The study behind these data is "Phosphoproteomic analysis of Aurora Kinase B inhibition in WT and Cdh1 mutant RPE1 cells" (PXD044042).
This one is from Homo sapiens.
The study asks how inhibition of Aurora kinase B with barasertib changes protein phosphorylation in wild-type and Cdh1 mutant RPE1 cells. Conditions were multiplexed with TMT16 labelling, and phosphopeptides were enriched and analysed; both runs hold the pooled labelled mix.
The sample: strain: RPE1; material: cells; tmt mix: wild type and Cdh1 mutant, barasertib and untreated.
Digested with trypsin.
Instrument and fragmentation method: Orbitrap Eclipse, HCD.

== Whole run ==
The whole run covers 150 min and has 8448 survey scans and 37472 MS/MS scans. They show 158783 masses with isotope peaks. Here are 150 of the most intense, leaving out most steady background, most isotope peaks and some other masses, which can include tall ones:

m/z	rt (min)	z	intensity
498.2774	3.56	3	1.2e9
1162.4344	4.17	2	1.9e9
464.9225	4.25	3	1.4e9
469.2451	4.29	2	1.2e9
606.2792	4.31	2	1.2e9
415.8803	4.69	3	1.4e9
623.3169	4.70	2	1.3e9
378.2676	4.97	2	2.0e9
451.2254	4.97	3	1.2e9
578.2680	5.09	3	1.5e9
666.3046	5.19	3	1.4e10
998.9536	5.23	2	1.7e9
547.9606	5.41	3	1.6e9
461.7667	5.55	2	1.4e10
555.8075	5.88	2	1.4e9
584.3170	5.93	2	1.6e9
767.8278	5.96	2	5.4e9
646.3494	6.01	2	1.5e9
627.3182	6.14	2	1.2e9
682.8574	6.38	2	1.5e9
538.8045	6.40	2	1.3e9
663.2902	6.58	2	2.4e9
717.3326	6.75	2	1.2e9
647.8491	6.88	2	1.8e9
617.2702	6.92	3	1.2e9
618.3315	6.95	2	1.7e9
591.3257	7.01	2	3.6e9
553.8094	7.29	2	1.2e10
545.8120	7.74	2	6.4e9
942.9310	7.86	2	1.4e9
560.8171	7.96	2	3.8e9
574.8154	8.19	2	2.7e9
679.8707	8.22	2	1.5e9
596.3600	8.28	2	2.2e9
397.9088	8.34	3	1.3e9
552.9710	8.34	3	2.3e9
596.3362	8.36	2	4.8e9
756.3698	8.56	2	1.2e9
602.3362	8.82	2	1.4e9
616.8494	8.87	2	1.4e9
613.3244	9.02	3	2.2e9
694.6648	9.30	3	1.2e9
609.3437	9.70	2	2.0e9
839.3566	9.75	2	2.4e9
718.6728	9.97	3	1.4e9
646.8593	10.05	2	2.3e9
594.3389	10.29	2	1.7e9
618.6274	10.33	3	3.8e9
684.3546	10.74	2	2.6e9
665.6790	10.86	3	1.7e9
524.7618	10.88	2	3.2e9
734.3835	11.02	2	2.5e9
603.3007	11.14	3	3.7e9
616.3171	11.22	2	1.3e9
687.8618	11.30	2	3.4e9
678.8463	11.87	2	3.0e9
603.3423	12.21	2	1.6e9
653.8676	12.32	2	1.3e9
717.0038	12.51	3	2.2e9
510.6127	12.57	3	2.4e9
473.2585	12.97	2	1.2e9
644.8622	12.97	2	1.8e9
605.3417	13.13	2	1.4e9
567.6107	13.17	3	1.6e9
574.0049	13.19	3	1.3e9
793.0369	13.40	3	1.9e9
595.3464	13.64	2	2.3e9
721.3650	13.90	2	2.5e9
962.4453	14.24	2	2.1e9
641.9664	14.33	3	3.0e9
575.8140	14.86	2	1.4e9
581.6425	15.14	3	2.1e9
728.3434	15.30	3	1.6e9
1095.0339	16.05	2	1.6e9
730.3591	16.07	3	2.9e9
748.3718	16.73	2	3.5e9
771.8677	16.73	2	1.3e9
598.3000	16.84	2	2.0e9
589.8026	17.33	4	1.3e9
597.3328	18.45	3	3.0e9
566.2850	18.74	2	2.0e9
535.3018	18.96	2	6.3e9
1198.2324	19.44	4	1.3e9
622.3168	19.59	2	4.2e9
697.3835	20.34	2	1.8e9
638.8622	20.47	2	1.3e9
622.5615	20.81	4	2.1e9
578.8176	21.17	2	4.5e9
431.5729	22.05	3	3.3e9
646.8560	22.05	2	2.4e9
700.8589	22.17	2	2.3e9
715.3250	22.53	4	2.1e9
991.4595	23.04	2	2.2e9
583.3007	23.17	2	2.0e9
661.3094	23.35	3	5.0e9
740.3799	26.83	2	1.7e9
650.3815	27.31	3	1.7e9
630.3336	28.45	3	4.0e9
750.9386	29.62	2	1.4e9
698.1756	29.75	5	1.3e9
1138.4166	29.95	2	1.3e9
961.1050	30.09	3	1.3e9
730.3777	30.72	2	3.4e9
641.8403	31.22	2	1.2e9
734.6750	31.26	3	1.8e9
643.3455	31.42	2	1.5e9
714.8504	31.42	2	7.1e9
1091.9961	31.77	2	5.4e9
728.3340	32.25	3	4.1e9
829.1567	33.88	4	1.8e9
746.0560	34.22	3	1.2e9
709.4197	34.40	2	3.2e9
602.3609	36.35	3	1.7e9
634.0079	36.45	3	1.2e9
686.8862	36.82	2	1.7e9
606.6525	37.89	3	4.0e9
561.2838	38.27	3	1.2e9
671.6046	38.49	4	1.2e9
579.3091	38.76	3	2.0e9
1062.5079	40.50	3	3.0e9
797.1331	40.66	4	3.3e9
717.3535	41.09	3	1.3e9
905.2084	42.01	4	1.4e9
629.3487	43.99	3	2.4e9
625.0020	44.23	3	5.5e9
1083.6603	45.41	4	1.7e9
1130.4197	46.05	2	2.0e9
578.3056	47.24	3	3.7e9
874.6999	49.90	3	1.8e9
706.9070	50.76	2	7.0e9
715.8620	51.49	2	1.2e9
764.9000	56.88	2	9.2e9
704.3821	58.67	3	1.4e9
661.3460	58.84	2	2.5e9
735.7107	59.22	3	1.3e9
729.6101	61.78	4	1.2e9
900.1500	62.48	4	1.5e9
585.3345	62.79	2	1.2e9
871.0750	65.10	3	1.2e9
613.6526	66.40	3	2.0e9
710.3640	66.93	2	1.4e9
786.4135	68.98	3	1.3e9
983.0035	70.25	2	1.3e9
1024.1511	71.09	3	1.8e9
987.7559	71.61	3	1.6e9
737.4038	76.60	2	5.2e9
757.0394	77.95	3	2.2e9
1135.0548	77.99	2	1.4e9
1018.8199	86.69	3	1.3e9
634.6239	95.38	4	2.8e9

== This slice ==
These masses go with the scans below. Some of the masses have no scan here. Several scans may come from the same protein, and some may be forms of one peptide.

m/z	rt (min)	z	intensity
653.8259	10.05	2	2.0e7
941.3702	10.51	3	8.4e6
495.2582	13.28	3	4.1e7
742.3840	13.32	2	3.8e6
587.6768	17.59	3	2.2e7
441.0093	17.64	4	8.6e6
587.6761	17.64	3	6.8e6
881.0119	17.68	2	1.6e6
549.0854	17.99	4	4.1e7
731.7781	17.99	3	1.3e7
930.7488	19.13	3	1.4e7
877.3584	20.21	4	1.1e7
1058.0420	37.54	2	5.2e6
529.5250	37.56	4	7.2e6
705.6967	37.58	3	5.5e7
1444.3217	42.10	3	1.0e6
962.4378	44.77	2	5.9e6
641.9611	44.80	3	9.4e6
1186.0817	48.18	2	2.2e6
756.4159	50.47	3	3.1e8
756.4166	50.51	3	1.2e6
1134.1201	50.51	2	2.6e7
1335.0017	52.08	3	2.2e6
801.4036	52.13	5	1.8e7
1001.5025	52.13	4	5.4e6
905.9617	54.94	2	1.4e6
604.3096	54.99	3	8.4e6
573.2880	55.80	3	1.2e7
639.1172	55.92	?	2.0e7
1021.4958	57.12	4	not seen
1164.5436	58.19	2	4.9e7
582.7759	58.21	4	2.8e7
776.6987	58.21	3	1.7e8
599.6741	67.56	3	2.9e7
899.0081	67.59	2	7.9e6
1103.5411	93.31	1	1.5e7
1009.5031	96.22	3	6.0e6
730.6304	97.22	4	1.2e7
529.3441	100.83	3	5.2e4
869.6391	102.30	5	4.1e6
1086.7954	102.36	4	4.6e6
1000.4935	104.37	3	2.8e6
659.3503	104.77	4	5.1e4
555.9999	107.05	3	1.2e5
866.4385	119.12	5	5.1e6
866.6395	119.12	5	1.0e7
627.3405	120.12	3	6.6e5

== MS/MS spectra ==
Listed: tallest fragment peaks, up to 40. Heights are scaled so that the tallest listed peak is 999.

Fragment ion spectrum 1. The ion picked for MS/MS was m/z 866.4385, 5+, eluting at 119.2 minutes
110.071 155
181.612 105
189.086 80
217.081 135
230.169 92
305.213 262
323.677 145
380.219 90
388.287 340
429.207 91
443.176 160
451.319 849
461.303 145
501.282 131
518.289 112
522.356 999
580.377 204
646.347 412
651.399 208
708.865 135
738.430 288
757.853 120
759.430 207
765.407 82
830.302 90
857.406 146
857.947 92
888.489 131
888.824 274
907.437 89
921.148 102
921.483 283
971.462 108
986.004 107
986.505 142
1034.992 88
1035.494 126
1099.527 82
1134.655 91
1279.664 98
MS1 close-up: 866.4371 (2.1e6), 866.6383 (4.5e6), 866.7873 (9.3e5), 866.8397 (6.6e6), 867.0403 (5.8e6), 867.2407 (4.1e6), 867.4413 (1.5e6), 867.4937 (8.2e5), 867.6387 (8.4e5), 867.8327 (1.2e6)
Peak annotations: 110.071 (H immonium); 189.086 (internal ES-CO); 217.081 (internal ES); 305.213 (cleaved tag); 443.176 (internal PTED); 451.319 (y_1); 518.289 (b_3-H3PO4); 522.356 (y_2); 580.377 (internal FK[TMTpro]); 646.347 (b_4-H3PO4); 651.399 (y_3); 708.865 (b_10-H3PO4(2+)); 738.430 (y_4); 757.853 (b_10(2+)); 759.430 (b_5-H3PO4); 765.407 (b_11-H3PO4(2+)); 857.406 (b_5); 857.947 (b_13-H3PO4(2+)); 921.148 (b_18(3+)); 921.483 (b_18(3+)+i); 986.004 (b_15-H3PO4(2+)); 986.505 (b_15-H3PO4(2+)+i); 1034.992 (b_15(2+)); 1035.494 (b_15(2+)+i); 1099.527 (b_7); 1279.664 (b_9-H3PO4)
ID: [TMTpro]-S[Phospho]GSQLLEMFHIGQQQIFK[TMTpro]PTEDEEESEAK[TMTpro], probability 0.55; alternatively [TMTpro]-SGS[Phospho]QLLEMFHIGQQQIFK[TMTpro]PTEDEEESEAK[TMTpro], probability 0.45
From: G-protein coupled receptor 176 (GPR176, Q14439)

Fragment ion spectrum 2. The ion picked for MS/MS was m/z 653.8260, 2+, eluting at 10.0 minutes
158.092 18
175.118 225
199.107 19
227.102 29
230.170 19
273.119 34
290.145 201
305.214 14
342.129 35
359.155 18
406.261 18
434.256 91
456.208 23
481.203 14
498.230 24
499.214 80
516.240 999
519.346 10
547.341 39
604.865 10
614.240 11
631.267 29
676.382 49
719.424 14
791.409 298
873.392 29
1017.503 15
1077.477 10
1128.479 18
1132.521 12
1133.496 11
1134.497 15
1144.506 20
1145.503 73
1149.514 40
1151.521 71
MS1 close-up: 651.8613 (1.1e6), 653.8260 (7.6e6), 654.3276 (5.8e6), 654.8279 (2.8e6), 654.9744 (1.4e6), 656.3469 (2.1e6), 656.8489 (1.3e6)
Peak annotations: 158.092 (y_1-NH3); 175.118 (y_1); 199.107 (internal PE-CO); 227.102 (internal PE); 273.119 (y_2-NH3); 290.145 (y_2); 305.214 (cleaved tag); 342.129 (internal EDP); 406.261 (a_1); 434.256 (b_1); 498.230 (y_4-H2O); 499.214 (y_4-NH3); 516.240 (y_4); 519.346 (a_2); 547.341 (b_2); 614.240 (y_5-NH3); 631.267 (y_5); 676.382 (b_3); 791.409 (b_4); 873.392 (y_7); 1017.503 (b_6); 1132.521 (b_7)
ID: [TMTpro]-EIEDPEDR, probability 0.99
From: Calnexin (CANX, P27824)

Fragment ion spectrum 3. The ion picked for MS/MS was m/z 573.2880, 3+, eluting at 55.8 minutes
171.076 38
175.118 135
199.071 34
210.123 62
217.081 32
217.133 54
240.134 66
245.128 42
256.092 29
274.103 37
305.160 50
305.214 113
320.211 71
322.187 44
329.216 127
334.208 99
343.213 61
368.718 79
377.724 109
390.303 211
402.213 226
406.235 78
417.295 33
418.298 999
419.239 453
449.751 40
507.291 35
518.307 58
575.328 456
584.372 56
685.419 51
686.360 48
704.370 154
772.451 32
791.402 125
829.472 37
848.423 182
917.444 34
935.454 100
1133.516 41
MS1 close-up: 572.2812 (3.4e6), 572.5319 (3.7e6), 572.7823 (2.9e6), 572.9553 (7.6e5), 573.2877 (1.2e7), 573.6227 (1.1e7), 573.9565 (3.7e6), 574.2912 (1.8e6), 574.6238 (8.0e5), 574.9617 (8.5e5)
Peak annotations: 175.118 (y_1); 199.071 (internal SE-H2O); 210.123 (y_3(2+)); 217.081 (internal SE); 217.133 (internal PF-CO); 245.128 (internal PF); 256.092 (internal GSE-H2O); 274.103 (internal GSE); 305.160 (y_2-NH3); 305.214 (cleaved tag); 322.187 (y_2); 390.303 (a_1); 402.213 (y_3-NH3); 418.298 (b_1); 419.239 (y_3); 518.307 (y_4); 575.328 (y_5); 584.372 (b_3-H3PO4); 685.419 (b_4-H3PO4); 686.360 (y_6-H2O); 704.370 (y_6); 772.451 (b_5-H3PO4); 791.402 (y_7); 829.472 (b_6-H3PO4); 848.423 (y_8); 917.444 (y_9-H2O); 935.454 (y_9)
ID: [TMTpro]-LPS[Phospho]TSGSEGVPFR, probability 0.80; alternatively [TMTpro]-LPST[Phospho]SGSEGVPFR, probability 0.15
From: Ephrin type-A receptor 2 (EPHA2, P29317)

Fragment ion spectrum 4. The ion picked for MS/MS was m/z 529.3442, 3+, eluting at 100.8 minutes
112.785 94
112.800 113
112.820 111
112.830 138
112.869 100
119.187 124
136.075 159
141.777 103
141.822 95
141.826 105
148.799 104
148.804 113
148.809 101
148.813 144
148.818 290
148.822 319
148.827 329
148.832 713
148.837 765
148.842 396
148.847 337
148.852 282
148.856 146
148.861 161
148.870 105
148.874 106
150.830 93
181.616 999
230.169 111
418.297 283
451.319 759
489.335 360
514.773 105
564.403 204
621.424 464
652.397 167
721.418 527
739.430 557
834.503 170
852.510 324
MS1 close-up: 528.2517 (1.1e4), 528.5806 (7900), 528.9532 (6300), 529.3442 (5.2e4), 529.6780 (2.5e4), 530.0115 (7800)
Peak annotations: 136.075 (Y immonium); 418.297 (b_1); 451.319 (y_1); 489.335 (b_2); 564.403 (y_2); 621.424 (y_3); 652.397 (b_3); 721.418 (b_4-H2O); 739.430 (b_4); 834.503 (b_5-H2O); 852.510 (b_5)
ID: [TMTpro]-IAYSLLGLK[TMTpro], probability 0.99
From: Ephrin type-A receptor 2 (EPHA2, P29317)

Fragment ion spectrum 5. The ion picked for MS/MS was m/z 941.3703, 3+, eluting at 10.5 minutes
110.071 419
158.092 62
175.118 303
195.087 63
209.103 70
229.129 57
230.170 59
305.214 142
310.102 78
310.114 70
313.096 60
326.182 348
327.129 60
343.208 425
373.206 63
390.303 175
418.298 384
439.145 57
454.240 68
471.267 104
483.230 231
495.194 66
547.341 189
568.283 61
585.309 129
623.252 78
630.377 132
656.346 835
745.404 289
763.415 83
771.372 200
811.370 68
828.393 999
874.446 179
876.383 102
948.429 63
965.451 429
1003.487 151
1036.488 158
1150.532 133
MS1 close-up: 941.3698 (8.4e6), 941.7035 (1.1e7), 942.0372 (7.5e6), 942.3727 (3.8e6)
Peak annotations: 110.071 (H immonium); 158.092 (y_1-NH3); 175.118 (y_1); 195.087 (internal HG); 209.103 (internal AH); 229.129 (y_2-NH3); 305.214 (cleaved tag); 310.114 (internal HGD); 326.182 (y_3-NH3); 343.208 (y_3); 390.303 (a_1); 418.298 (b_1); 454.240 (y_4-NH3); 471.267 (y_4); 483.230 (y_9(2+)); 547.341 (b_2); 568.283 (y_5-NH3); 585.309 (y_5); 630.377 (b_3-H3PO4); 656.346 (y_6); 745.404 (b_4-H3PO4); 771.372 (y_7); 811.370 (y_8-NH3); 828.393 (y_8); 874.446 (b_5-H3PO4); 948.429 (y_9-NH3); 965.451 (y_9); 1003.487 (b_6-H3PO4); 1036.488 (y_10); 1150.532 (y_11)
ID: [TMTpro]-IET[Phospho]DEEES[Phospho]C[Carbamidomethyl]DNAHGDANQPAR, probability 0.99
From: Remodeling and spacing factor 1 (RSF1, Q96T23)

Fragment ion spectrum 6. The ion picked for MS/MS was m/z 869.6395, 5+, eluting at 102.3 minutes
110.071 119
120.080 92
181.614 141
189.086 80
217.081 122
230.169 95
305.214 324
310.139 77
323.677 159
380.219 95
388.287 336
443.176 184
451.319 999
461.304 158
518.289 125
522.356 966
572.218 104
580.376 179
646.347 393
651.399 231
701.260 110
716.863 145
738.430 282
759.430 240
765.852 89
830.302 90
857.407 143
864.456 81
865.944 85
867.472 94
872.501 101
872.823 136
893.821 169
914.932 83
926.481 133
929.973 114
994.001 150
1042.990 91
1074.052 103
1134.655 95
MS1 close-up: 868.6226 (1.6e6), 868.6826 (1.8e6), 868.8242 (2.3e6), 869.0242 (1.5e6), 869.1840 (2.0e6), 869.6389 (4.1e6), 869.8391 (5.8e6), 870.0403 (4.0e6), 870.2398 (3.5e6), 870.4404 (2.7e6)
Peak annotations: 110.071 (H immonium); 120.080 (F immonium); 189.086 (internal ES-CO); 217.081 (internal ES); 305.214 (cleaved tag); 443.176 (internal PTED); 451.319 (y_1); 518.289 (b_3-H3PO4); 522.356 (y_2); 572.218 (internal PTEDE); 580.376 (internal FK[TMTpro]); 646.347 (b_4-H3PO4); 651.399 (y_3); 701.260 (internal PTEDEE); 716.863 (b_10-H3PO4(2+)); 738.430 (y_4); 759.430 (b_5-H3PO4); 765.852 (b_10(2+)); 857.407 (b_5); 865.944 (b_13-H3PO4(2+)); 867.472 (y_5); 914.932 (b_13(2+)); 926.481 (b_18(3+)); 929.973 (b_14-H3PO4(2+)); 994.001 (b_15-H3PO4(2+)); 1042.990 (b_15(2+)); 1074.052 (y_13(2+))
ID: [TMTpro]-SGS[Phospho]QLLEM[Oxidation]FHIGQQQIFK[TMTpro]PTEDEEESEAK[TMTpro], probability 0.60; alternatively [TMTpro]-S[Phospho]GSQLLEM[Oxidation]FHIGQQQIFK[TMTpro]PTEDEEESEAK[TMTpro], probability 0.35
From: G-protein coupled receptor 176 (GPR176, Q14439)

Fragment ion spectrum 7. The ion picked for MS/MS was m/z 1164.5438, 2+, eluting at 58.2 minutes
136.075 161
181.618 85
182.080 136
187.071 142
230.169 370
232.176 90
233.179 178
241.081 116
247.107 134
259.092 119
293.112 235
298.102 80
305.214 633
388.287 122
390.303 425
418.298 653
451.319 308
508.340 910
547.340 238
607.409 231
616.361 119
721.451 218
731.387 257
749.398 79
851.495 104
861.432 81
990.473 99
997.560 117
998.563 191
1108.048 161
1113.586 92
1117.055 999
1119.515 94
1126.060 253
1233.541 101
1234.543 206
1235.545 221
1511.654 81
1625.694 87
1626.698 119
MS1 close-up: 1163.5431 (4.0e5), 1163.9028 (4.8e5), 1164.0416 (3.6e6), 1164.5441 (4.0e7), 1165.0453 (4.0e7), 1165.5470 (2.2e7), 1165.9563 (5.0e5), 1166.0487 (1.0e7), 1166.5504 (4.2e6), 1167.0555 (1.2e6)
Peak annotations: 305.214 (cleaved tag); 390.303 (a_1); 418.298 (b_1); 451.319 (y_1); 508.340 (y_2); 547.340 (b_2); 607.409 (y_3); 616.361 (b_3-H3PO4); 721.451 (y_4); 731.387 (b_4-H3PO4); 997.560 (y_6); 1233.541 (b_8-H3PO4)
ID: [TMTpro]-IES[Phospho]DEEEDFENVGK[TMTpro], probability 0.99
From: Remodeling and spacing factor 1 (RSF1, Q96T23)

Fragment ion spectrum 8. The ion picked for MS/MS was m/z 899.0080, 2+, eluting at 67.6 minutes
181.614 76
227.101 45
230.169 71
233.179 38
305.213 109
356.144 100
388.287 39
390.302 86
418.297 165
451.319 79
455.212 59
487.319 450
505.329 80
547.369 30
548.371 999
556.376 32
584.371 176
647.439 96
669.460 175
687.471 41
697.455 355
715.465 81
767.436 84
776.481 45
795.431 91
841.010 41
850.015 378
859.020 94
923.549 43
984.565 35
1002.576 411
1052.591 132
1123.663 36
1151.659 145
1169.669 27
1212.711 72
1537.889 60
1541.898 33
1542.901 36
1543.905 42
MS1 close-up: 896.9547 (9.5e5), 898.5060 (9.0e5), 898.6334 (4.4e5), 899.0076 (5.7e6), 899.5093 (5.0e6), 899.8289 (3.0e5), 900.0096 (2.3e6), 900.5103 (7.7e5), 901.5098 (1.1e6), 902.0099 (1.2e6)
Peak annotations: 227.101 (internal PE); 305.213 (cleaved tag); 356.144 (internal PEE); 390.302 (a_1); 418.297 (b_1); 451.319 (y_1); 455.212 (internal PEEV); 487.319 (b_2-H3PO4); 548.371 (y_2); 584.371 (b_3-H3PO4); 647.439 (y_3); 697.455 (b_4-H3PO4); 767.436 (a_4); 776.481 (y_4); 795.431 (b_4); 850.015 (precursor-H3PO4(2+)); 923.549 (b_6-H3PO4); 984.565 (y_6-H2O); 1002.576 (y_6); 1052.591 (b_7-H3PO4); 1151.659 (b_8-H3PO4); 1212.711 (y_8)
ID: [TMTpro]-LS[Phospho]PIPEEVPK[TMTpro], probability 0.99
From: Remodeling and spacing factor 1 (RSF1, Q96T23)

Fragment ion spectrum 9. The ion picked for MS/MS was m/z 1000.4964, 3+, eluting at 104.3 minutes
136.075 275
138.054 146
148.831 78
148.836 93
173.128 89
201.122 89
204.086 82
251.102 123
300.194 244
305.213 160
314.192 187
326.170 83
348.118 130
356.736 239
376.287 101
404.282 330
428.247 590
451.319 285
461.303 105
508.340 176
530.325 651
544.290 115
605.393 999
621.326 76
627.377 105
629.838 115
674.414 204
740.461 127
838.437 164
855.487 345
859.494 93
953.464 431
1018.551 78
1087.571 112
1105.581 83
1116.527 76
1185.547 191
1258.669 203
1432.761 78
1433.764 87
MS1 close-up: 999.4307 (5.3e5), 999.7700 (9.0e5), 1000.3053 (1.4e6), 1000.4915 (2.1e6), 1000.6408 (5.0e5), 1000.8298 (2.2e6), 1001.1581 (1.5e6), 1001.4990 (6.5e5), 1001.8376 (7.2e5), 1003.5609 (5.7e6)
Peak annotations: 136.075 (Y immonium); 173.128 (internal SL-CO); 201.122 (internal SL); 251.102 (internal YS); 305.213 (cleaved tag); 326.170 (internal PLD); 376.287 (a_1); 404.282 (b_1); 451.319 (y_1); 461.303 (b_2); 508.340 (y_2); 530.325 (b_3-H3PO4); 605.393 (y_3); 627.377 (b_4-H3PO4); 629.838 (y_10-H3PO4(2+)); 674.414 (y_4-H3PO4); 740.461 (b_5-H3PO4); 838.437 (b_5); 855.487 (b_6-H3PO4); 859.494 (y_6-H3PO4); 953.464 (b_6); 1018.551 (b_7-H3PO4); 1105.581 (b_8-H3PO4); 1116.527 (b_7); 1185.547 (b_8-H2O); 1258.669 (y_10-H3PO4); 1432.761 (b_11-H3PO4); 1433.764 (b_11-H3PO4+i)
ID: [TMTpro]-VGS[Phospho]PLDYSLVDLPSTNGQS[Phospho]PGK[TMTpro], probability 0.99
From: Remodeling and spacing factor 1 (RSF1, Q96T23)

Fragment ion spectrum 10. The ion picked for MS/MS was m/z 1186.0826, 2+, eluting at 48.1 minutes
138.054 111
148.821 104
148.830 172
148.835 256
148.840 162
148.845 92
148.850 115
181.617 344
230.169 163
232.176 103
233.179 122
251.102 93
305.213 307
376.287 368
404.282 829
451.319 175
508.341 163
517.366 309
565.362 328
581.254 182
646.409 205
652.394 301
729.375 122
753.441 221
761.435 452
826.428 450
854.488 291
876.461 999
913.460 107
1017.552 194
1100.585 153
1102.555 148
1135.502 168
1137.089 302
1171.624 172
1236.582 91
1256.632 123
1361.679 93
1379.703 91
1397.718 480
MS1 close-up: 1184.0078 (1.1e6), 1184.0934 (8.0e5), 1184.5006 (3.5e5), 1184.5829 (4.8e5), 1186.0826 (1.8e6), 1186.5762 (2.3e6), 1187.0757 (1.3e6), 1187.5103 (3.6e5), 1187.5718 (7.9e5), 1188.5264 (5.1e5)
Peak annotations: 305.213 (cleaved tag); 376.287 (a_1); 404.282 (b_1); 451.319 (y_1); 508.341 (y_2); 517.366 (b_2); 565.362 (y_3); 646.409 (b_3); 652.394 (y_4); 753.441 (y_5); 761.435 (b_4); 854.488 (y_6); 876.461 (b_5); 1017.552 (y_7); 1100.585 (y_8-H3PO4); 1102.555 (b_7); 1137.089 (precursor-H3PO4(2+)); 1171.624 (y_9-H3PO4); 1256.632 (b_9-H3PO4); 1397.718 (y_11-H3PO4)
ID: [TMTpro]-VLEDDPEAT[Phospho]YTTSGGK[TMTpro], probability 0.99
From: Ephrin type-A receptor 2 (EPHA2, P29317)

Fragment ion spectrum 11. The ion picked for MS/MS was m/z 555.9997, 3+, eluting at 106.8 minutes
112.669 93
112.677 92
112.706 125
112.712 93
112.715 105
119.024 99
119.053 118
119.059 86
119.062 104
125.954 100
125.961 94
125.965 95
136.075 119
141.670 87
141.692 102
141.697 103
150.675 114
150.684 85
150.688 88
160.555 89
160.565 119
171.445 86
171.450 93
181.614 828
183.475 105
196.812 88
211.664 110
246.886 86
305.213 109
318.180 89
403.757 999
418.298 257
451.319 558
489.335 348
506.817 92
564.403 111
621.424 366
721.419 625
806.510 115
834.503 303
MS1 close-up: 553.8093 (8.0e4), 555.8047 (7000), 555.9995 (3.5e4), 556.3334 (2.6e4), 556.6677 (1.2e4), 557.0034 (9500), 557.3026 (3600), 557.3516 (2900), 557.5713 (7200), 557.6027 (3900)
Relative to scan 4, this peptide measures about 79.97 Da heavier. Recurring here: scan 4's b_1, b_2, y_1, y_2 and y_3.
Peak annotations: 136.075 (Y immonium); 305.213 (cleaved tag); 418.298 (b_1); 451.319 (y_1); 489.335 (b_2); 564.403 (y_2); 621.424 (y_3); 721.419 (b_4-H3PO4); 834.503 (b_5-H3PO4)
ID: [TMTpro]-IAYS[Phospho]LLGLK[TMTpro], probability 0.99
From: Ephrin type-A receptor 2 (EPHA2, P29317)

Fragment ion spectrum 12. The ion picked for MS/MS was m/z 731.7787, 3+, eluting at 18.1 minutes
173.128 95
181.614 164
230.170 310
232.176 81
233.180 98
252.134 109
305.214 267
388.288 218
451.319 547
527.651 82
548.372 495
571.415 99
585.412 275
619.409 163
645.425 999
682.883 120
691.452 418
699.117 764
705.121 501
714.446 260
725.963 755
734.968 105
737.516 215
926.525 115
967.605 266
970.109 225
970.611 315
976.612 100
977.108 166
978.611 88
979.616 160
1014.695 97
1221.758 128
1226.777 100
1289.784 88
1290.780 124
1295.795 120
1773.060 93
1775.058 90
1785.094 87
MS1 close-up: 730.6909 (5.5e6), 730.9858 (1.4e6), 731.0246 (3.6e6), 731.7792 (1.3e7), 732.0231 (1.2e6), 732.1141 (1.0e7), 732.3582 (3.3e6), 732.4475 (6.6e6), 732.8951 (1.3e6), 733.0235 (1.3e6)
Peak annotations: 305.214 (cleaved tag); 451.319 (y_1); 548.372 (y_2); 585.412 (b_2(2+)); 645.425 (y_3); 691.452 (b_4(2+)); 699.117 (precursor-H3PO4(3+)); 714.446 (y_4-H3PO4); 725.963 (b_5-H3PO4(2+)); 737.516 (b_1); 926.525 (y_6-H3PO4)
ID: [TMTpro]-K[TMTpro]K[TMTpro]PDS[Phospho]PPK[TMTpro], probability 0.99
From: Remodeling and spacing factor 1 (RSF1, Q96T23)

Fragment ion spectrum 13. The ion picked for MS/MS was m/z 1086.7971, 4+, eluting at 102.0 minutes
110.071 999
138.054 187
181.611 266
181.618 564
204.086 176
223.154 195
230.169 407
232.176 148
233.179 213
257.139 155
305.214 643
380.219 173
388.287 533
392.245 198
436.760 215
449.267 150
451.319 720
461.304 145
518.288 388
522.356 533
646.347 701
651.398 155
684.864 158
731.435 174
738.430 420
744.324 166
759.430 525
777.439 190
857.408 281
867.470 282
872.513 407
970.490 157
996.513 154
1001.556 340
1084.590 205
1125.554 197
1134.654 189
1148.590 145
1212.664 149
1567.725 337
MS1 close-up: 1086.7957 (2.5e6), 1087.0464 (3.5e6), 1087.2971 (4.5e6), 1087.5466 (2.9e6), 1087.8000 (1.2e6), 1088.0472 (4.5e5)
Peak annotations: 110.071 (H immonium); 305.214 (cleaved tag); 392.245 (b_1); 449.267 (b_2); 451.319 (y_1); 518.288 (b_3-H3PO4); 522.356 (y_2); 646.347 (b_4-H3PO4); 651.398 (y_3); 738.430 (y_4); 744.324 (b_4); 759.430 (b_5-H3PO4); 857.408 (b_5); 867.470 (y_5); 872.513 (b_6-H3PO4); 970.490 (b_6); 996.513 (y_6); 1001.556 (b_7-H3PO4); 1125.554 (y_7); 1148.590 (b_8-H3PO4); 1567.725 (y_11)
ID: [TMTpro]-SGS[Phospho]QLLEM[Oxidation]FHIGQQQIFK[TMTpro]PTEDEEESEAK[TMTpro], probability 0.98
From: G-protein coupled receptor 176 (GPR176, Q14439)

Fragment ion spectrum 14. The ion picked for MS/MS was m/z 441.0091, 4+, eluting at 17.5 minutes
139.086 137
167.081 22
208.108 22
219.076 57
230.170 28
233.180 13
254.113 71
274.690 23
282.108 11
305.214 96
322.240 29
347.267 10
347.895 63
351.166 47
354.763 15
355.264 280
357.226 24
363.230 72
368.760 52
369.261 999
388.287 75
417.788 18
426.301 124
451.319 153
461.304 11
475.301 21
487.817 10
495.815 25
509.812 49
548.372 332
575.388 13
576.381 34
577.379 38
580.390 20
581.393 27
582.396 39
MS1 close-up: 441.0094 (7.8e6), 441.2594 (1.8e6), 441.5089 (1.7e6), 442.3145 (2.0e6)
Compared with scan 12, this peptide measures about 432.31 Da lighter. Recurring here: that scan's y_1 and y_2. Shifted by that mass, divided by the ion's charge: that scan's b_2(2+) to 369.261 (b_1(2+) here), b_4(2+) to 475.301 (b_3(2+) here).
Peak annotations: 274.690 (y_2(2+)); 305.214 (cleaved tag); 369.261 (b_1(2+)); 417.788 (b_2(2+)); 451.319 (y_1); 475.301 (b_3(2+)); 509.812 (b_4-H3PO4(2+)); 548.372 (y_2)
ID: [TMTpro]-K[TMTpro]PDS[Phospho]PPK[TMTpro], probability 0.99
From: Remodeling and spacing factor 1 (RSF1, Q96T23)

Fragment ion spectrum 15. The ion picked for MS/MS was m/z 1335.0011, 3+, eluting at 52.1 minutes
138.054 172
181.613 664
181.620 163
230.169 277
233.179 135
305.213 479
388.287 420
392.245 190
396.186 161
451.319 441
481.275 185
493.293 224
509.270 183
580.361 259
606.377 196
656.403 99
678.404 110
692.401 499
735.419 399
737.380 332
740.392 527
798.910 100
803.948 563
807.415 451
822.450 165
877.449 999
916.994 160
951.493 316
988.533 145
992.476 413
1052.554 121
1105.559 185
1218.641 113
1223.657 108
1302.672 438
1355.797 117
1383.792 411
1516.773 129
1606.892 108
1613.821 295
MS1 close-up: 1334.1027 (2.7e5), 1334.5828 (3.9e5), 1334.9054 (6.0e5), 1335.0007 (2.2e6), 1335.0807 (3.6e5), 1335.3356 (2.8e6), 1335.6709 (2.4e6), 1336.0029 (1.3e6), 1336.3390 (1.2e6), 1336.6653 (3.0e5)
Peak annotations: 305.213 (cleaved tag); 392.245 (b_1); 396.186 (internal PPSN); 451.319 (y_1); 493.293 (b_2); 509.270 (internal PPSNI); 580.361 (y_2); 606.377 (b_3); 692.401 (b_7(2+)); 735.419 (b_4); 740.392 (y_3); 803.948 (b_10-H3PO4(2+)); 807.415 (y_11(2+)); 822.450 (b_5); 877.449 (y_4); 916.994 (b_12-H3PO4(2+)); 951.493 (b_6); 992.476 (y_5); 1052.554 (b_15-H3PO4(2+)); 1105.559 (y_6); 1218.641 (y_7); 1355.797 (a_7); 1383.792 (b_7); 1516.773 (y_10); 1606.892 (b_10-H3PO4); 1613.821 (y_11)
ID: [TMTpro]-STLESEK[TMTpro]PGS[Phospho]PEAAETSPPSNIIDHC[Carbamidomethyl]EK[TMTpro], probability 0.99
From: Remodeling and spacing factor 1 (RSF1, Q96T23)

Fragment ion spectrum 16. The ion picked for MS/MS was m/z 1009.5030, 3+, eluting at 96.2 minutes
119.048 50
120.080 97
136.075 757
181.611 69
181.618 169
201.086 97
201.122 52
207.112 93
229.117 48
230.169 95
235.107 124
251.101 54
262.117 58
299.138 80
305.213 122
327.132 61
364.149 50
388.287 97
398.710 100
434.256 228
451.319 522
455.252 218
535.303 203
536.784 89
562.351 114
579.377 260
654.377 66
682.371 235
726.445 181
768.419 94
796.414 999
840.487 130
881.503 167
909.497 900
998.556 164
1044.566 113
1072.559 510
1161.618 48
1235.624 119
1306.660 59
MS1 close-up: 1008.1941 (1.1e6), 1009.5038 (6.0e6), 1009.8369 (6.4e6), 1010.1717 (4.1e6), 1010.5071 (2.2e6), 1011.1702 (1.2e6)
Peak annotations: 120.080 (F immonium); 136.075 (Y immonium); 201.086 (internal AE); 201.122 (internal DL-CO); 207.112 (internal YA-CO); 229.117 (internal DL); 235.107 (internal YA); 262.117 (internal FN); 299.138 (internal YY-CO); 305.213 (cleaved tag); 327.132 (internal YY); 364.149 (internal YAE); 434.256 (b_1); 451.319 (y_1); 535.303 (b_2); 562.351 (y_2-NH3); 579.377 (y_2); 654.377 (a_3); 682.371 (b_3); 726.445 (y_3); 768.419 (a_4); 796.414 (b_4); 840.487 (y_4); 881.503 (a_5); 909.497 (b_5); 998.556 (y_6); 1044.566 (a_6); 1072.559 (b_6); 1161.618 (y_7); 1235.624 (b_7); 1306.660 (b_8)
ID: [TMTpro]-ETFNLYYAESDLDYGTNFQK[TMTpro], probability 0.99
From: Ephrin type-A receptor 2 (EPHA2, P29317)

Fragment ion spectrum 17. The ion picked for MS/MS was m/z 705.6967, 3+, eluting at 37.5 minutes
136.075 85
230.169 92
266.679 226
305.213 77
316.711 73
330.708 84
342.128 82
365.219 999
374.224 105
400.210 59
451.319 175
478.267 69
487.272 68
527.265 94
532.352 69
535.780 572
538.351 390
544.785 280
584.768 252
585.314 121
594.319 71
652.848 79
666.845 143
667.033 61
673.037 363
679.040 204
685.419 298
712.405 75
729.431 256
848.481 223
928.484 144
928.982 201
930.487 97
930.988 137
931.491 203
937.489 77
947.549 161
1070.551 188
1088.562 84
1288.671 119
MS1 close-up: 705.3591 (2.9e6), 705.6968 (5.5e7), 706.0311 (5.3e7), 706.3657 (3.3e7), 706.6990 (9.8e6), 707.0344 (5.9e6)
Peak annotations: 136.075 (Y immonium); 266.679 (b_2(2+)); 305.213 (cleaved tag); 330.708 (b_3(2+)); 342.128 (internal PED); 365.219 (b_4-H3PO4(2+)); 451.319 (y_1); 478.267 (b_6-H3PO4(2+)); 532.352 (b_2); 535.780 (b_7-H3PO4(2+)); 538.351 (y_2); 584.768 (b_7(2+)); 585.314 (b_8-H3PO4(2+)); 666.845 (b_9-H3PO4(2+)); 673.037 (precursor-H3PO4(3+)); 685.419 (y_3); 729.431 (b_4-H3PO4); 848.481 (y_4); 947.549 (y_5); 1070.551 (b_7-H3PO4); 1288.671 (y_8)
ID: [TMTpro]-ARQS[Phospho]PEDVYFSK[TMTpro], probability 0.99
From: Ephrin type-A receptor 2 (EPHA2, P29317)

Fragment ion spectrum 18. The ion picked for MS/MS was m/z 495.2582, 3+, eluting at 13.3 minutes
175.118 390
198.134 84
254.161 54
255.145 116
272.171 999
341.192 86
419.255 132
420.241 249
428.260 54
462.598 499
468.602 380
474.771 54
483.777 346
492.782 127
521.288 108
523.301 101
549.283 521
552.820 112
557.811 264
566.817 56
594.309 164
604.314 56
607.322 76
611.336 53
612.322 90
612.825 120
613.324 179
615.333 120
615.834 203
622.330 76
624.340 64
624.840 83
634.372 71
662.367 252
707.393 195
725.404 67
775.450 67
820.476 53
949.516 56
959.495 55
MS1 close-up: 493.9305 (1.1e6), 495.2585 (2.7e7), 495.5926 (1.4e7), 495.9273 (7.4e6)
Peak annotations: 175.118 (y_1); 254.161 (y_2-H2O); 255.145 (y_2-NH3); 272.171 (y_2); 341.192 (y_3-H3PO4); 419.255 (y_7-H3PO4(2+)); 420.241 (b_1); 462.598 (precursor-H3PO4(3+)); 483.777 (y_8-H3PO4(2+)); 521.288 (a_2); 523.301 (b_6(2+)); 549.283 (b_2); 557.811 (b_7-H3PO4(2+)); 611.336 (y_5-H3PO4); 634.372 (a_3); 662.367 (b_3); 775.450 (b_4)
ID: [TMTpro]-DEILNRS[Phospho]PR, probability 0.99
From: Calnexin (CANX, P27824)

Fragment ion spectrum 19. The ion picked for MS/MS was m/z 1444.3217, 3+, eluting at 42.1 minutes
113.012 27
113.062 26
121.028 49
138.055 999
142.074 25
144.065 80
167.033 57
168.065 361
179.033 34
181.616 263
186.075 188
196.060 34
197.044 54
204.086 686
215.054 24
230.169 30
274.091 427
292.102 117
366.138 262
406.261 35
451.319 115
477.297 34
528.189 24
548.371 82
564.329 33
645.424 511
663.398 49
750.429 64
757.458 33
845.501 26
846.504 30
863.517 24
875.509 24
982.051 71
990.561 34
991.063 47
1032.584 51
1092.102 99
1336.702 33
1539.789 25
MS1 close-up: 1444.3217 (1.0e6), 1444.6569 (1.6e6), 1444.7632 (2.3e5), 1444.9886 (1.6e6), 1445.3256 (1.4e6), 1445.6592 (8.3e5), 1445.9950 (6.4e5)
Peak annotations: 138.055 (oxonium HexNAc fragment); 144.065 (oxonium HexNAc fragment); 168.065 (oxonium HexNAc-2H2O); 186.075 (oxonium HexNAc-H2O); 204.086 (oxonium HexNAc); 366.138 (oxonium HexHexNAc); 406.261 (b_1); 451.319 (y_1); 477.297 (b_2); 528.189 (oxonium Hex2HexNAc); 548.371 (y_2); 564.329 (b_3); 645.424 (y_3); 663.398 (b_4); 750.429 (b_5); 845.501 (b_6-H2O); 863.517 (b_6); 875.509 (y_5); 990.561 (Y0(2+)); 991.063 (Y0(2+)+i); 1092.102 (Y1(2+))
ID: [TMTpro]-TASVSINQTEPPK[TMTpro], glycosylated (about 2351 Da of glycan, composition uncertain), probability 0.90
From: Ephrin type-A receptor 2 (EPHA2, P29317)

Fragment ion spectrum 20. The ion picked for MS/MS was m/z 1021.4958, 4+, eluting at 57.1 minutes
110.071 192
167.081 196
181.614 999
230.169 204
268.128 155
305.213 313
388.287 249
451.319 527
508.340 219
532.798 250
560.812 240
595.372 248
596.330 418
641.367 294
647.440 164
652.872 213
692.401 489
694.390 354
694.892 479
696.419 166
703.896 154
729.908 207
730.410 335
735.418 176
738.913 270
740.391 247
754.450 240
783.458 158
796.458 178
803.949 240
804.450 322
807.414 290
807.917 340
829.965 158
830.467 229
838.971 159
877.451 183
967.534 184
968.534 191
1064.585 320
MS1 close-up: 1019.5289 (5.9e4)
Compared with scan 15, the neutral mass is about 79.97 Da heavier. Recurring here: scan 15's b_4, b_7(2+), y_1, y_3, y_4 and y_11(2+).
Peak annotations: 110.071 (H immonium); 305.213 (cleaved tag); 451.319 (y_1); 692.401 (b_7(2+)); 735.418 (b_4); 740.391 (y_3); 803.949 (b_10-H3PO4(2+)); 804.450 (b_10-H3PO4(2+)+i); 807.414 (y_11(2+)); 807.917 (y_11(2+)+i); 877.451 (y_4)
ID: [TMTpro]-STLESEK[TMTpro]PGS[Phospho]PEAAETS[Phospho]PPSNIIDHC[Carbamidomethyl]EK[TMTpro], probability 0.75; alternatively [TMTpro]-STLESEK[TMTpro]PGS[Phospho]PEAAET[Phospho]SPPSNIIDHC[Carbamidomethyl]EK[TMTpro], probability 0.10
From: Remodeling and spacing factor 1 (RSF1, Q96T23)

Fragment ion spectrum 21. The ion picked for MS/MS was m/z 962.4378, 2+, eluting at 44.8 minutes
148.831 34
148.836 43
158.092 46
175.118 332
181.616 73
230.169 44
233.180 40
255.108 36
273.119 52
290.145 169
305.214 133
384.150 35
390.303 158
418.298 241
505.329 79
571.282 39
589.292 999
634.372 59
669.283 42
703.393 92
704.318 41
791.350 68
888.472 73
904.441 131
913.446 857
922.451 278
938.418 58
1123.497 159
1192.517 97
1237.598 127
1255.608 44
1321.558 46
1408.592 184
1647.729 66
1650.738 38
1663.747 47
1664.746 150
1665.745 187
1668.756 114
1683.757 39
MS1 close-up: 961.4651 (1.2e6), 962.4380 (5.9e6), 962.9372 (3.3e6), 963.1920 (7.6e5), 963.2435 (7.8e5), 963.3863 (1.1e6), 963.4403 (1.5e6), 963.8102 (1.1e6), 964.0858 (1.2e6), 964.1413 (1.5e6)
Peak annotations: 158.092 (y_1-NH3); 175.118 (y_1); 273.119 (y_2-NH3); 290.145 (y_2); 305.214 (cleaved tag); 390.303 (a_1); 418.298 (b_1); 505.329 (b_2); 571.282 (y_5-H2O); 589.292 (y_5); 634.372 (b_3); 703.393 (b_4-H3PO4); 704.318 (y_6); 791.350 (y_7); 888.472 (b_6-H3PO4); 913.446 (precursor-H3PO4(2+)); 938.418 (y_8); 1123.497 (y_10); 1192.517 (y_11-H3PO4); 1237.598 (b_9-H3PO4); 1321.558 (y_12-H3PO4); 1408.592 (y_13-H3PO4)
ID: [TMTpro]-ISES[Phospho]GQFSDGLEDR, probability 0.99
From: Transmembrane protein 163 (TMEM163, Q8TC26)

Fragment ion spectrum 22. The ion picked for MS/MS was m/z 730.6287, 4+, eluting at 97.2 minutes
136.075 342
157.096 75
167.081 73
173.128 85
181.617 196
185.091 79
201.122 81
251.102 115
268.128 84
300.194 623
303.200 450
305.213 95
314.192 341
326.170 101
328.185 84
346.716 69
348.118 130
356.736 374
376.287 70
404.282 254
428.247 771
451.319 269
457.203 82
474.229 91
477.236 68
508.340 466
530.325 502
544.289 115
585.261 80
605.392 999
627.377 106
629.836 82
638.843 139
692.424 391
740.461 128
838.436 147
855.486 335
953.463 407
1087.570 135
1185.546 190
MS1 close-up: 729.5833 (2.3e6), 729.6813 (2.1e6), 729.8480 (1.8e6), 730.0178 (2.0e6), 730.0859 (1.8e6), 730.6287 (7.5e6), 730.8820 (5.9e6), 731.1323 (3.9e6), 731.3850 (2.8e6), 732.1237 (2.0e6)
Against scan 9, this peptide measures about 79.98 Da lighter. Shared peaks include that scan's b_1, b_5, b_6, y_1, y_2 and y_3.
Peak annotations: 136.075 (Y immonium); 157.096 (internal PS-CO); 167.081 (internal PS-H2O); 173.128 (internal SL-CO); 185.091 (internal PS); 201.122 (internal SL); 251.102 (internal YS); 303.200 (y_3(2+)); 305.213 (cleaved tag); 326.170 (internal PLD); 328.185 (internal LVD); 346.716 (y_4(2+)); 376.287 (a_1); 404.282 (b_1); 451.319 (y_1); 457.203 (internal PSTNG); 508.340 (y_2); 530.325 (b_3-H3PO4); 585.261 (internal PSTNGQ); 605.392 (y_3); 627.377 (b_4-H3PO4); 629.836 (y_10-H2O(2+)); 638.843 (y_10(2+)); 692.424 (y_4); 740.461 (b_5-H3PO4); 838.436 (b_5); 855.486 (b_6-H3PO4); 953.463 (b_6); 1185.546 (b_8-H2O)
ID: [TMTpro]-VGS[Phospho]PLDYSLVDLPSTNGQSPGK[TMTpro], probability 0.90
From: Remodeling and spacing factor 1 (RSF1, Q96T23)

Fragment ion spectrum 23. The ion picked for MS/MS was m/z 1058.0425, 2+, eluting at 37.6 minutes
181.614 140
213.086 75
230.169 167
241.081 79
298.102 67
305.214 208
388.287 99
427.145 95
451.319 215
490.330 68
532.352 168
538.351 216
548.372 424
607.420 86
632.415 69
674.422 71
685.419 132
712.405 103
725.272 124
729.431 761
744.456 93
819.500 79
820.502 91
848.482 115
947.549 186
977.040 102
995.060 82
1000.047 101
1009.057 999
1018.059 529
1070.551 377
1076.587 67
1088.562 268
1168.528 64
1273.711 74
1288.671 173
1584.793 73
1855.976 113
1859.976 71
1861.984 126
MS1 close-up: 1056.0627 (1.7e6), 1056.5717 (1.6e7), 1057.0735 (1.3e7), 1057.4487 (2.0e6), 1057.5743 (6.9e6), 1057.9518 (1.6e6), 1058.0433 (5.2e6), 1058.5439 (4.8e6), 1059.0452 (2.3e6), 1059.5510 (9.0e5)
The same neutral mass as scan 17, in a different charge state and at about the same time. Shared peaks include scan 17's b_2, y_1, y_2, y_3, y_4, y_5 and y_8.
Peak annotations: 305.214 (cleaved tag); 451.319 (y_1); 532.352 (b_2); 538.351 (y_2); 632.415 (a_3); 685.419 (y_3); 729.431 (b_4-H3PO4); 848.482 (y_4); 947.549 (y_5); 1009.057 (precursor-H3PO4(2+)); 1070.551 (b_7-H3PO4); 1168.528 (b_7); 1288.671 (y_8)
ID: [TMTpro]-ARQS[Phospho]PEDVYFSK[TMTpro], probability 0.99
From: Ephrin type-A receptor 2 (EPHA2, P29317)

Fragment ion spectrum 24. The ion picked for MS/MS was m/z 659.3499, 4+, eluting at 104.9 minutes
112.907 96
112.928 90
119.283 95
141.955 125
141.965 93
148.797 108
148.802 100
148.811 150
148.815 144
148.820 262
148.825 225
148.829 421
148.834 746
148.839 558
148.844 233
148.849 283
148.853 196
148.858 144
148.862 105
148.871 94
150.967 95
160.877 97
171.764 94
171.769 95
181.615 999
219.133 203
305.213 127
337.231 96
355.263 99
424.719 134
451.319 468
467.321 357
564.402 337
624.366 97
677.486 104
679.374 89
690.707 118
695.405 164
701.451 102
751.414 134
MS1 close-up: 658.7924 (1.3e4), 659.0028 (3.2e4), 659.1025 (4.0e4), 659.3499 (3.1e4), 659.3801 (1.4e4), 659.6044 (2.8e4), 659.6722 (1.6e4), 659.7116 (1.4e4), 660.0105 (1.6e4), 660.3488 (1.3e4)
Peak annotations: no ion series assigned
ID: not identified

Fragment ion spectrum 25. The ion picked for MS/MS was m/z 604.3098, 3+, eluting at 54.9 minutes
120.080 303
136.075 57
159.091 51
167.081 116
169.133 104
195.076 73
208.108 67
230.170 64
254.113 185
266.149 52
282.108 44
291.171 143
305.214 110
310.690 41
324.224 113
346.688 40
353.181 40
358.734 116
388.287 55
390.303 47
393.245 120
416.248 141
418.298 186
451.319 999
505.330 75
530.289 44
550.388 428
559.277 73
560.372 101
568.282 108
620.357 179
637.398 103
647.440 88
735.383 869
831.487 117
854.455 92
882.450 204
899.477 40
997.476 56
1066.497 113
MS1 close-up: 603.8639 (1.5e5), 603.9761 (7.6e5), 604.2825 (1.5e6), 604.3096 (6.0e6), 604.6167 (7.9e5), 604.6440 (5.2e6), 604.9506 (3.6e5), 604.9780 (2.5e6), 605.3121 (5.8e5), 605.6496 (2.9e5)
Peak annotations: 120.080 (F immonium); 305.214 (cleaved tag); 324.224 (y_3(2+)); 358.734 (y_4-H3PO4(2+)); 390.303 (a_1); 416.248 (y_5-H3PO4(2+)); 418.298 (b_1); 451.319 (y_1); 505.330 (b_2); 550.388 (y_2); 620.357 (b_3); 647.440 (y_3); 735.383 (b_4); 831.487 (y_5-H3PO4); 854.455 (a_5); 882.450 (b_5); 997.476 (b_6); 1066.497 (b_7-H3PO4)
ID: [TMTpro]-LSDDFDS[Phospho]PVK[TMTpro], probability 0.99
From: Remodeling and spacing factor 1 (RSF1, Q96T23)

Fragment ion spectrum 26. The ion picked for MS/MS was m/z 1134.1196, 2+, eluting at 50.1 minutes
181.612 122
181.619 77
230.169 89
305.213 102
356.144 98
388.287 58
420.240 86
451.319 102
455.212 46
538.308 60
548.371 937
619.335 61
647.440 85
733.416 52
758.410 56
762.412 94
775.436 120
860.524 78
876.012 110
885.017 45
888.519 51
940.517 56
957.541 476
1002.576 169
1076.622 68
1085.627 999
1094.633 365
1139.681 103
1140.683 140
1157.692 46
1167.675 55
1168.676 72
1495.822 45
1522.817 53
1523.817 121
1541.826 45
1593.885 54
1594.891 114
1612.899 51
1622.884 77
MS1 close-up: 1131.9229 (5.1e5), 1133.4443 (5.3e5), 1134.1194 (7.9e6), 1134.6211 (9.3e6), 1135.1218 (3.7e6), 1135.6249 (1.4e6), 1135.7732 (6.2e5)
Compared with scan 8, the neutral mass is about 470.22 Da heavier. Shared peaks include that scan's y_1, y_2, y_3 and y_6. Shifted by that mass: that scan's b_1 to 888.519 (b_5 here).
Peak annotations: 305.213 (cleaved tag); 356.144 (internal PEE); 420.240 (b_1); 451.319 (y_1); 455.212 (internal PEEV); 548.371 (y_2); 619.335 (b_3); 647.440 (y_3); 758.410 (b_4-NH3); 775.436 (b_4); 860.524 (a_5); 888.519 (b_5); 957.541 (b_6-H3PO4); 1002.576 (y_6); 1167.675 (b_8-H3PO4); 1168.676 (b_8-H3PO4+i); 1522.817 (b_11-H3PO4)
ID: [TMTpro]-DAQRLS[Phospho]PIPEEVPK[TMTpro], probability 0.99
From: Remodeling and spacing factor 1 (RSF1, Q96T23)

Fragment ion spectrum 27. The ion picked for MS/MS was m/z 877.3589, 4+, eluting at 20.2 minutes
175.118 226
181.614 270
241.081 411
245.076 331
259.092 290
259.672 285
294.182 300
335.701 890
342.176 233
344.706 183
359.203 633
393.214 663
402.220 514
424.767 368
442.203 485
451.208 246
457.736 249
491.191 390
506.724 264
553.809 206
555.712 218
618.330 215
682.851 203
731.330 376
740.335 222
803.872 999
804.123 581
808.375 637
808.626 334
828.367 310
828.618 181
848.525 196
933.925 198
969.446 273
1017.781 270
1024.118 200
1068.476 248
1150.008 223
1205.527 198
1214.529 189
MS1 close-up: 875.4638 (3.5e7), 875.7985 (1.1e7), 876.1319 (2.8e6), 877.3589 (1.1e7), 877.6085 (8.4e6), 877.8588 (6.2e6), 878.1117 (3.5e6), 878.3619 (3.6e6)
Peak annotations: 175.118 (y_1); 259.672 (b_2(2+)); 294.182 (b_3-H3PO4(2+)); 342.176 (y_3-NH3); 359.203 (y_3); 424.767 (y_5(2+)); 442.203 (b_5-H3PO4(2+)); 491.191 (b_5(2+)); 506.724 (b_6-H3PO4(2+)); 553.809 (y_7(2+)); 555.712 (b_6(2+)); 618.330 (y_8(2+)); 682.851 (y_9(2+)); 848.525 (y_5); 933.925 (y_13(2+)); 969.446 (y_14(2+)); 1068.476 (y_16-H3PO4(2+)); 1150.008 (y_17-H3PO4(2+)); 1214.529 (y_18-H3PO4(2+))
ID: [TMTpro]-GRS[Phospho]T[Phospho]DEYS[Phospho]EADEEEEEEEGK[TMTpro]PSR, probability 0.85; alternatively [TMTpro]-GRS[Phospho]T[Phospho]DEY[Phospho]SEADEEEEEEEGK[TMTpro]PSR, probability 0.15
From: Remodeling and spacing factor 1 (RSF1, Q96T23)

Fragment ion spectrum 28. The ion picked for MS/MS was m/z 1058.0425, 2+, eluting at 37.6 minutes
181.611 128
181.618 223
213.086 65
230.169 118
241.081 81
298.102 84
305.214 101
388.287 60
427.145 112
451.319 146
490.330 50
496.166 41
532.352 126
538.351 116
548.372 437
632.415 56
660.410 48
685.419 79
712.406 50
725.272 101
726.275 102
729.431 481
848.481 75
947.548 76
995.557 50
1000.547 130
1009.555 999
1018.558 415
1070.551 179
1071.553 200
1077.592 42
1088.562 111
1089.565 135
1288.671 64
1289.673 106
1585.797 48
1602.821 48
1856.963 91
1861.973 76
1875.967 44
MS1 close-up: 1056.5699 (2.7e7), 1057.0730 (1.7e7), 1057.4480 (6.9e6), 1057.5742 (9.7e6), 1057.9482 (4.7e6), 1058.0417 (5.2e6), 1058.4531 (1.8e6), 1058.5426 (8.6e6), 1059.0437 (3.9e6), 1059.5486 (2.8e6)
Same precursor as scan 23 and at about the same time. Shared peaks include that scan's b_2, y_1, y_2, y_3, y_4, y_5 and y_8.
Peak annotations: 305.214 (cleaved tag); 451.319 (y_1); 532.352 (b_2); 538.351 (y_2); 632.415 (a_3); 660.410 (b_3); 685.419 (y_3); 729.431 (b_4-H3PO4); 848.481 (y_4); 947.548 (y_5); 1070.551 (b_7-H3PO4); 1071.553 (b_7-H3PO4+i); 1288.671 (y_8)
ID: [TMTpro]-ARQS[Phospho]PEDVYFSK[TMTpro], probability 0.99
From: Ephrin type-A receptor 2 (EPHA2, P29317)

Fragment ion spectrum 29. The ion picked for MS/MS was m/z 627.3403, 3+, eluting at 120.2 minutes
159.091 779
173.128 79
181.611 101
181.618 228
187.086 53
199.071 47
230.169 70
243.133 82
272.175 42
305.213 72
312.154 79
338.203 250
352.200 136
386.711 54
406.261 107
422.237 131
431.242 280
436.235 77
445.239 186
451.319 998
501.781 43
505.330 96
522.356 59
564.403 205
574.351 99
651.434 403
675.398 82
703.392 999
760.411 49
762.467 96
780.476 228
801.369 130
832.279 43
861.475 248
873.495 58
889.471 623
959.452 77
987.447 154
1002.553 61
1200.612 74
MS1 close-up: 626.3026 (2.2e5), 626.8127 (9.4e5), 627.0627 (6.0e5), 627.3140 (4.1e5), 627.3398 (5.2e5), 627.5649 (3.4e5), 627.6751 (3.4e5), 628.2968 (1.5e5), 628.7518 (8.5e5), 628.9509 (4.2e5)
Peak annotations: 159.091 (W immonium); 243.133 (internal LE); 305.213 (cleaved tag); 406.261 (b_1); 451.319 (y_1); 505.330 (b_2); 564.403 (y_2); 574.351 (b_3-H3PO4); 651.434 (y_3); 703.392 (b_4-H3PO4); 762.467 (y_4-H2O); 780.476 (y_4); 801.369 (b_4); 889.471 (b_5-H3PO4); 959.452 (a_5); 987.447 (b_5); 1002.553 (b_6-H3PO4)
ID: [TMTpro]-TVS[Phospho]EWLESIK[TMTpro], probability 0.99
From: Ephrin type-A receptor 2 (EPHA2, P29317)

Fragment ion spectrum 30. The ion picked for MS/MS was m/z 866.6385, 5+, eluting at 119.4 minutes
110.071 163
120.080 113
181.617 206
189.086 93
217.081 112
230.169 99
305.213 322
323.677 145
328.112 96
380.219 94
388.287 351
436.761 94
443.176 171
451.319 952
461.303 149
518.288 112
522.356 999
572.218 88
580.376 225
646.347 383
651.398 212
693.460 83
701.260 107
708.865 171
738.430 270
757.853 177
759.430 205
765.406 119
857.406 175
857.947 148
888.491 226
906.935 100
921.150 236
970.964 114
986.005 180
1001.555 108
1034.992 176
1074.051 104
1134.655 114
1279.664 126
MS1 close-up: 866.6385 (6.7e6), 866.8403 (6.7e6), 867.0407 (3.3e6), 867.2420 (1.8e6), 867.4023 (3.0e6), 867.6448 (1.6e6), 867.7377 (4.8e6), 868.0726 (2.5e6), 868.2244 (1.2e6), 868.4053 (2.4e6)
Peak annotations: 110.071 (H immonium); 120.080 (F immonium); 189.086 (internal ES-CO); 217.081 (internal ES); 305.213 (cleaved tag); 443.176 (internal PTED); 451.319 (y_1); 518.288 (b_3-H3PO4); 522.356 (y_2); 572.218 (internal PTEDE); 580.376 (internal FK[TMTpro]); 646.347 (b_4-H3PO4); 651.398 (y_3); 693.460 (internal IFK[TMTpro]); 701.260 (internal PTEDEE); 708.865 (b_10-H3PO4(2+)); 738.430 (y_4); 757.853 (b_10(2+)); 759.430 (b_5-H3PO4); 765.406 (b_11-H3PO4(2+)); 857.406 (b_5); 857.947 (b_13-H3PO4(2+)); 906.935 (b_13(2+)); 921.150 (b_18(3+)); 970.964 (b_14(2+)); 986.005 (b_15-H3PO4(2+)); 1001.555 (b_7-H3PO4); 1034.992 (b_15(2+)); 1074.051 (y_13(2+)); 1279.664 (b_9-H3PO4)
ID: [TMTpro]-S[Phospho]GSQLLEMFHIGQQQIFK[TMTpro]PTEDEEESEAK[TMTpro] with an M+1 precursor, probability 0.55; alternatively [TMTpro]-SGS[Phospho]QLLEMFHIGQQQIFK[TMTpro]PTEDEEESEAK[TMTpro] with an M+1 precursor, probability 0.40
From: G-protein coupled receptor 176 (GPR176, Q14439)

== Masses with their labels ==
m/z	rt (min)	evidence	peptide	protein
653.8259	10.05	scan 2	[TMTpro]-EIEDPEDR	CANX
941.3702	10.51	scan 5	[TMTpro]-IET[Phospho]DEEES[Phospho]C[Carbamidomethyl]DNAHGDANQPAR	RSF1
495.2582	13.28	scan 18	[TMTpro]-DEILNRS[Phospho]PR	CANX
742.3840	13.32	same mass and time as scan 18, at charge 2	[TMTpro]-DEILNRS[Phospho]PR	CANX
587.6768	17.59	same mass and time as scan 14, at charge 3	[TMTpro]-K[TMTpro]PDS[Phospho]PPK[TMTpro]	RSF1
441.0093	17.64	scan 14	[TMTpro]-K[TMTpro]PDS[Phospho]PPK[TMTpro]	RSF1
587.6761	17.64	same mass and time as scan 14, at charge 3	[TMTpro]-K[TMTpro]PDS[Phospho]PPK[TMTpro]	RSF1
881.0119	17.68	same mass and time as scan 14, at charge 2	[TMTpro]-K[TMTpro]PDS[Phospho]PPK[TMTpro]	RSF1
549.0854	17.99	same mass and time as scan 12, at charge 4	[TMTpro]-K[TMTpro]K[TMTpro]PDS[Phospho]PPK[TMTpro]	RSF1
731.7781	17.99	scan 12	[TMTpro]-K[TMTpro]K[TMTpro]PDS[Phospho]PPK[TMTpro]	RSF1
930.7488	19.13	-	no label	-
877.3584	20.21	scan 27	[TMTpro]-GRS[Phospho]T[Phospho]DEYS[Phospho]EADEEEEEEEGK[TMTpro]PSR (site uncertain)	RSF1
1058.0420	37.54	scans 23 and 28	[TMTpro]-ARQS[Phospho]PEDVYFSK[TMTpro]	EPHA2
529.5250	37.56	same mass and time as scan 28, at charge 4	[TMTpro]-ARQS[Phospho]PEDVYFSK[TMTpro]	EPHA2
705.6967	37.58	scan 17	[TMTpro]-ARQS[Phospho]PEDVYFSK[TMTpro]	EPHA2
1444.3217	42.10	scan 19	[TMTpro]-TASVSINQTEPPK[TMTpro] plus an N-glycan near 2351 Da; its composition is open	EPHA2
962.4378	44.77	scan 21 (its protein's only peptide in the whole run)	[TMTpro]-ISES[Phospho]GQFSDGLEDR	TMEM163 (rests on one peptide)
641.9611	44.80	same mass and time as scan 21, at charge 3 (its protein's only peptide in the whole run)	[TMTpro]-ISES[Phospho]GQFSDGLEDR	TMEM163 (rests on one peptide)
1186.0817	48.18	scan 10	[TMTpro]-VLEDDPEAT[Phospho]YTTSGGK[TMTpro]	EPHA2
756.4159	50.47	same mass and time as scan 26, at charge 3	[TMTpro]-DAQRLS[Phospho]PIPEEVPK[TMTpro]	RSF1
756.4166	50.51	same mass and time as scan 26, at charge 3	[TMTpro]-DAQRLS[Phospho]PIPEEVPK[TMTpro]	RSF1
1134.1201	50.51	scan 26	[TMTpro]-DAQRLS[Phospho]PIPEEVPK[TMTpro]	RSF1
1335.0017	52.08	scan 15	[TMTpro]-STLESEK[TMTpro]PGS[Phospho]PEAAETSPPSNIIDHC[Carbamidomethyl]EK[TMTpro]	RSF1
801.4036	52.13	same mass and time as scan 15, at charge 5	[TMTpro]-STLESEK[TMTpro]PGS[Phospho]PEAAETSPPSNIIDHC[Carbamidomethyl]EK[TMTpro]	RSF1
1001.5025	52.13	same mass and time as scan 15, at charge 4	[TMTpro]-STLESEK[TMTpro]PGS[Phospho]PEAAETSPPSNIIDHC[Carbamidomethyl]EK[TMTpro]	RSF1
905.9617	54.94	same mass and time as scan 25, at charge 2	[TMTpro]-LSDDFDS[Phospho]PVK[TMTpro]	RSF1
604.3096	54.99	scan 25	[TMTpro]-LSDDFDS[Phospho]PVK[TMTpro]	RSF1
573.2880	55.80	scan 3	[TMTpro]-LPS[Phospho]TSGSEGVPFR (site uncertain)	EPHA2
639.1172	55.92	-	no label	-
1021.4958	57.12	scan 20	[TMTpro]-STLESEK[TMTpro]PGS[Phospho]PEAAETS[Phospho]PPSNIIDHC[Carbamidomethyl]EK[TMTpro] (site uncertain)	RSF1
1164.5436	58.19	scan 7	[TMTpro]-IES[Phospho]DEEEDFENVGK[TMTpro]	RSF1
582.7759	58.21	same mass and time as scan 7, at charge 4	[TMTpro]-IES[Phospho]DEEEDFENVGK[TMTpro]	RSF1
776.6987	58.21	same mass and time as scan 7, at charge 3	[TMTpro]-IES[Phospho]DEEEDFENVGK[TMTpro]	RSF1
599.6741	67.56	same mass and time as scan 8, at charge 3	[TMTpro]-LS[Phospho]PIPEEVPK[TMTpro]	RSF1
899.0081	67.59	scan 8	[TMTpro]-LS[Phospho]PIPEEVPK[TMTpro]	RSF1
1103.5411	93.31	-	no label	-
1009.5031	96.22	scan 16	[TMTpro]-ETFNLYYAESDLDYGTNFQK[TMTpro]	EPHA2
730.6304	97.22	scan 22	[TMTpro]-VGS[Phospho]PLDYSLVDLPSTNGQSPGK[TMTpro]	RSF1
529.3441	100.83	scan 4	[TMTpro]-IAYSLLGLK[TMTpro]	EPHA2
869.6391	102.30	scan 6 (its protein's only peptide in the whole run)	[TMTpro]-SGS[Phospho]QLLEM[Oxidation]FHIGQQQIFK[TMTpro]PTEDEEESEAK[TMTpro] (site uncertain)	GPR176 (rests on one peptide)
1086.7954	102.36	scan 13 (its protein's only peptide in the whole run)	[TMTpro]-SGS[Phospho]QLLEM[Oxidation]FHIGQQQIFK[TMTpro]PTEDEEESEAK[TMTpro]	GPR176 (rests on one peptide)
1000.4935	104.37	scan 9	[TMTpro]-VGS[Phospho]PLDYSLVDLPSTNGQS[Phospho]PGK[TMTpro]	RSF1
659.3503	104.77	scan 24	no label	-
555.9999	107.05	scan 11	[TMTpro]-IAYS[Phospho]LLGLK[TMTpro]	EPHA2
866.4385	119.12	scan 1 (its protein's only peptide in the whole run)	[TMTpro]-S[Phospho]GSQLLEMFHIGQQQIFK[TMTpro]PTEDEEESEAK[TMTpro] (site uncertain)	GPR176 (rests on one peptide)
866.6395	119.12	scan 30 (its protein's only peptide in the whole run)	[TMTpro]-S[Phospho]GSQLLEMFHIGQQQIFK[TMTpro]PTEDEEESEAK[TMTpro] with an M+1 precursor (site uncertain)	GPR176 (rests on one peptide)
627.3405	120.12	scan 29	[TMTpro]-TVS[Phospho]EWLESIK[TMTpro]	EPHA2

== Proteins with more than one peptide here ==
- Scans 2 and 18: 2 peptides of Calnexin (CANX, P27824). These scans cover residues 275-282 and 577-585 of its 592 residues.
- Scans 3, 4, 10, 11, 16, 17, 19, 23, 28 and 29: 7 peptides of Ephrin type-A receptor 2 (EPHA2, P29317). These scans cover residues 117-136, 429-441, 567-578, 763-778, 895-917 and 958-966 of its 976 residues.
- Scans 5, 7, 8, 9, 12, 14, 15, 20, 22, 25, 26 and 27: 10 peptides of Remodeling and spacing factor 1 (RSF1, Q96T23). These scans cover residues 391-400, 599-640, 744-751, 1275-1297, 1303-1323 and 1343-1378 of its 1441 residues.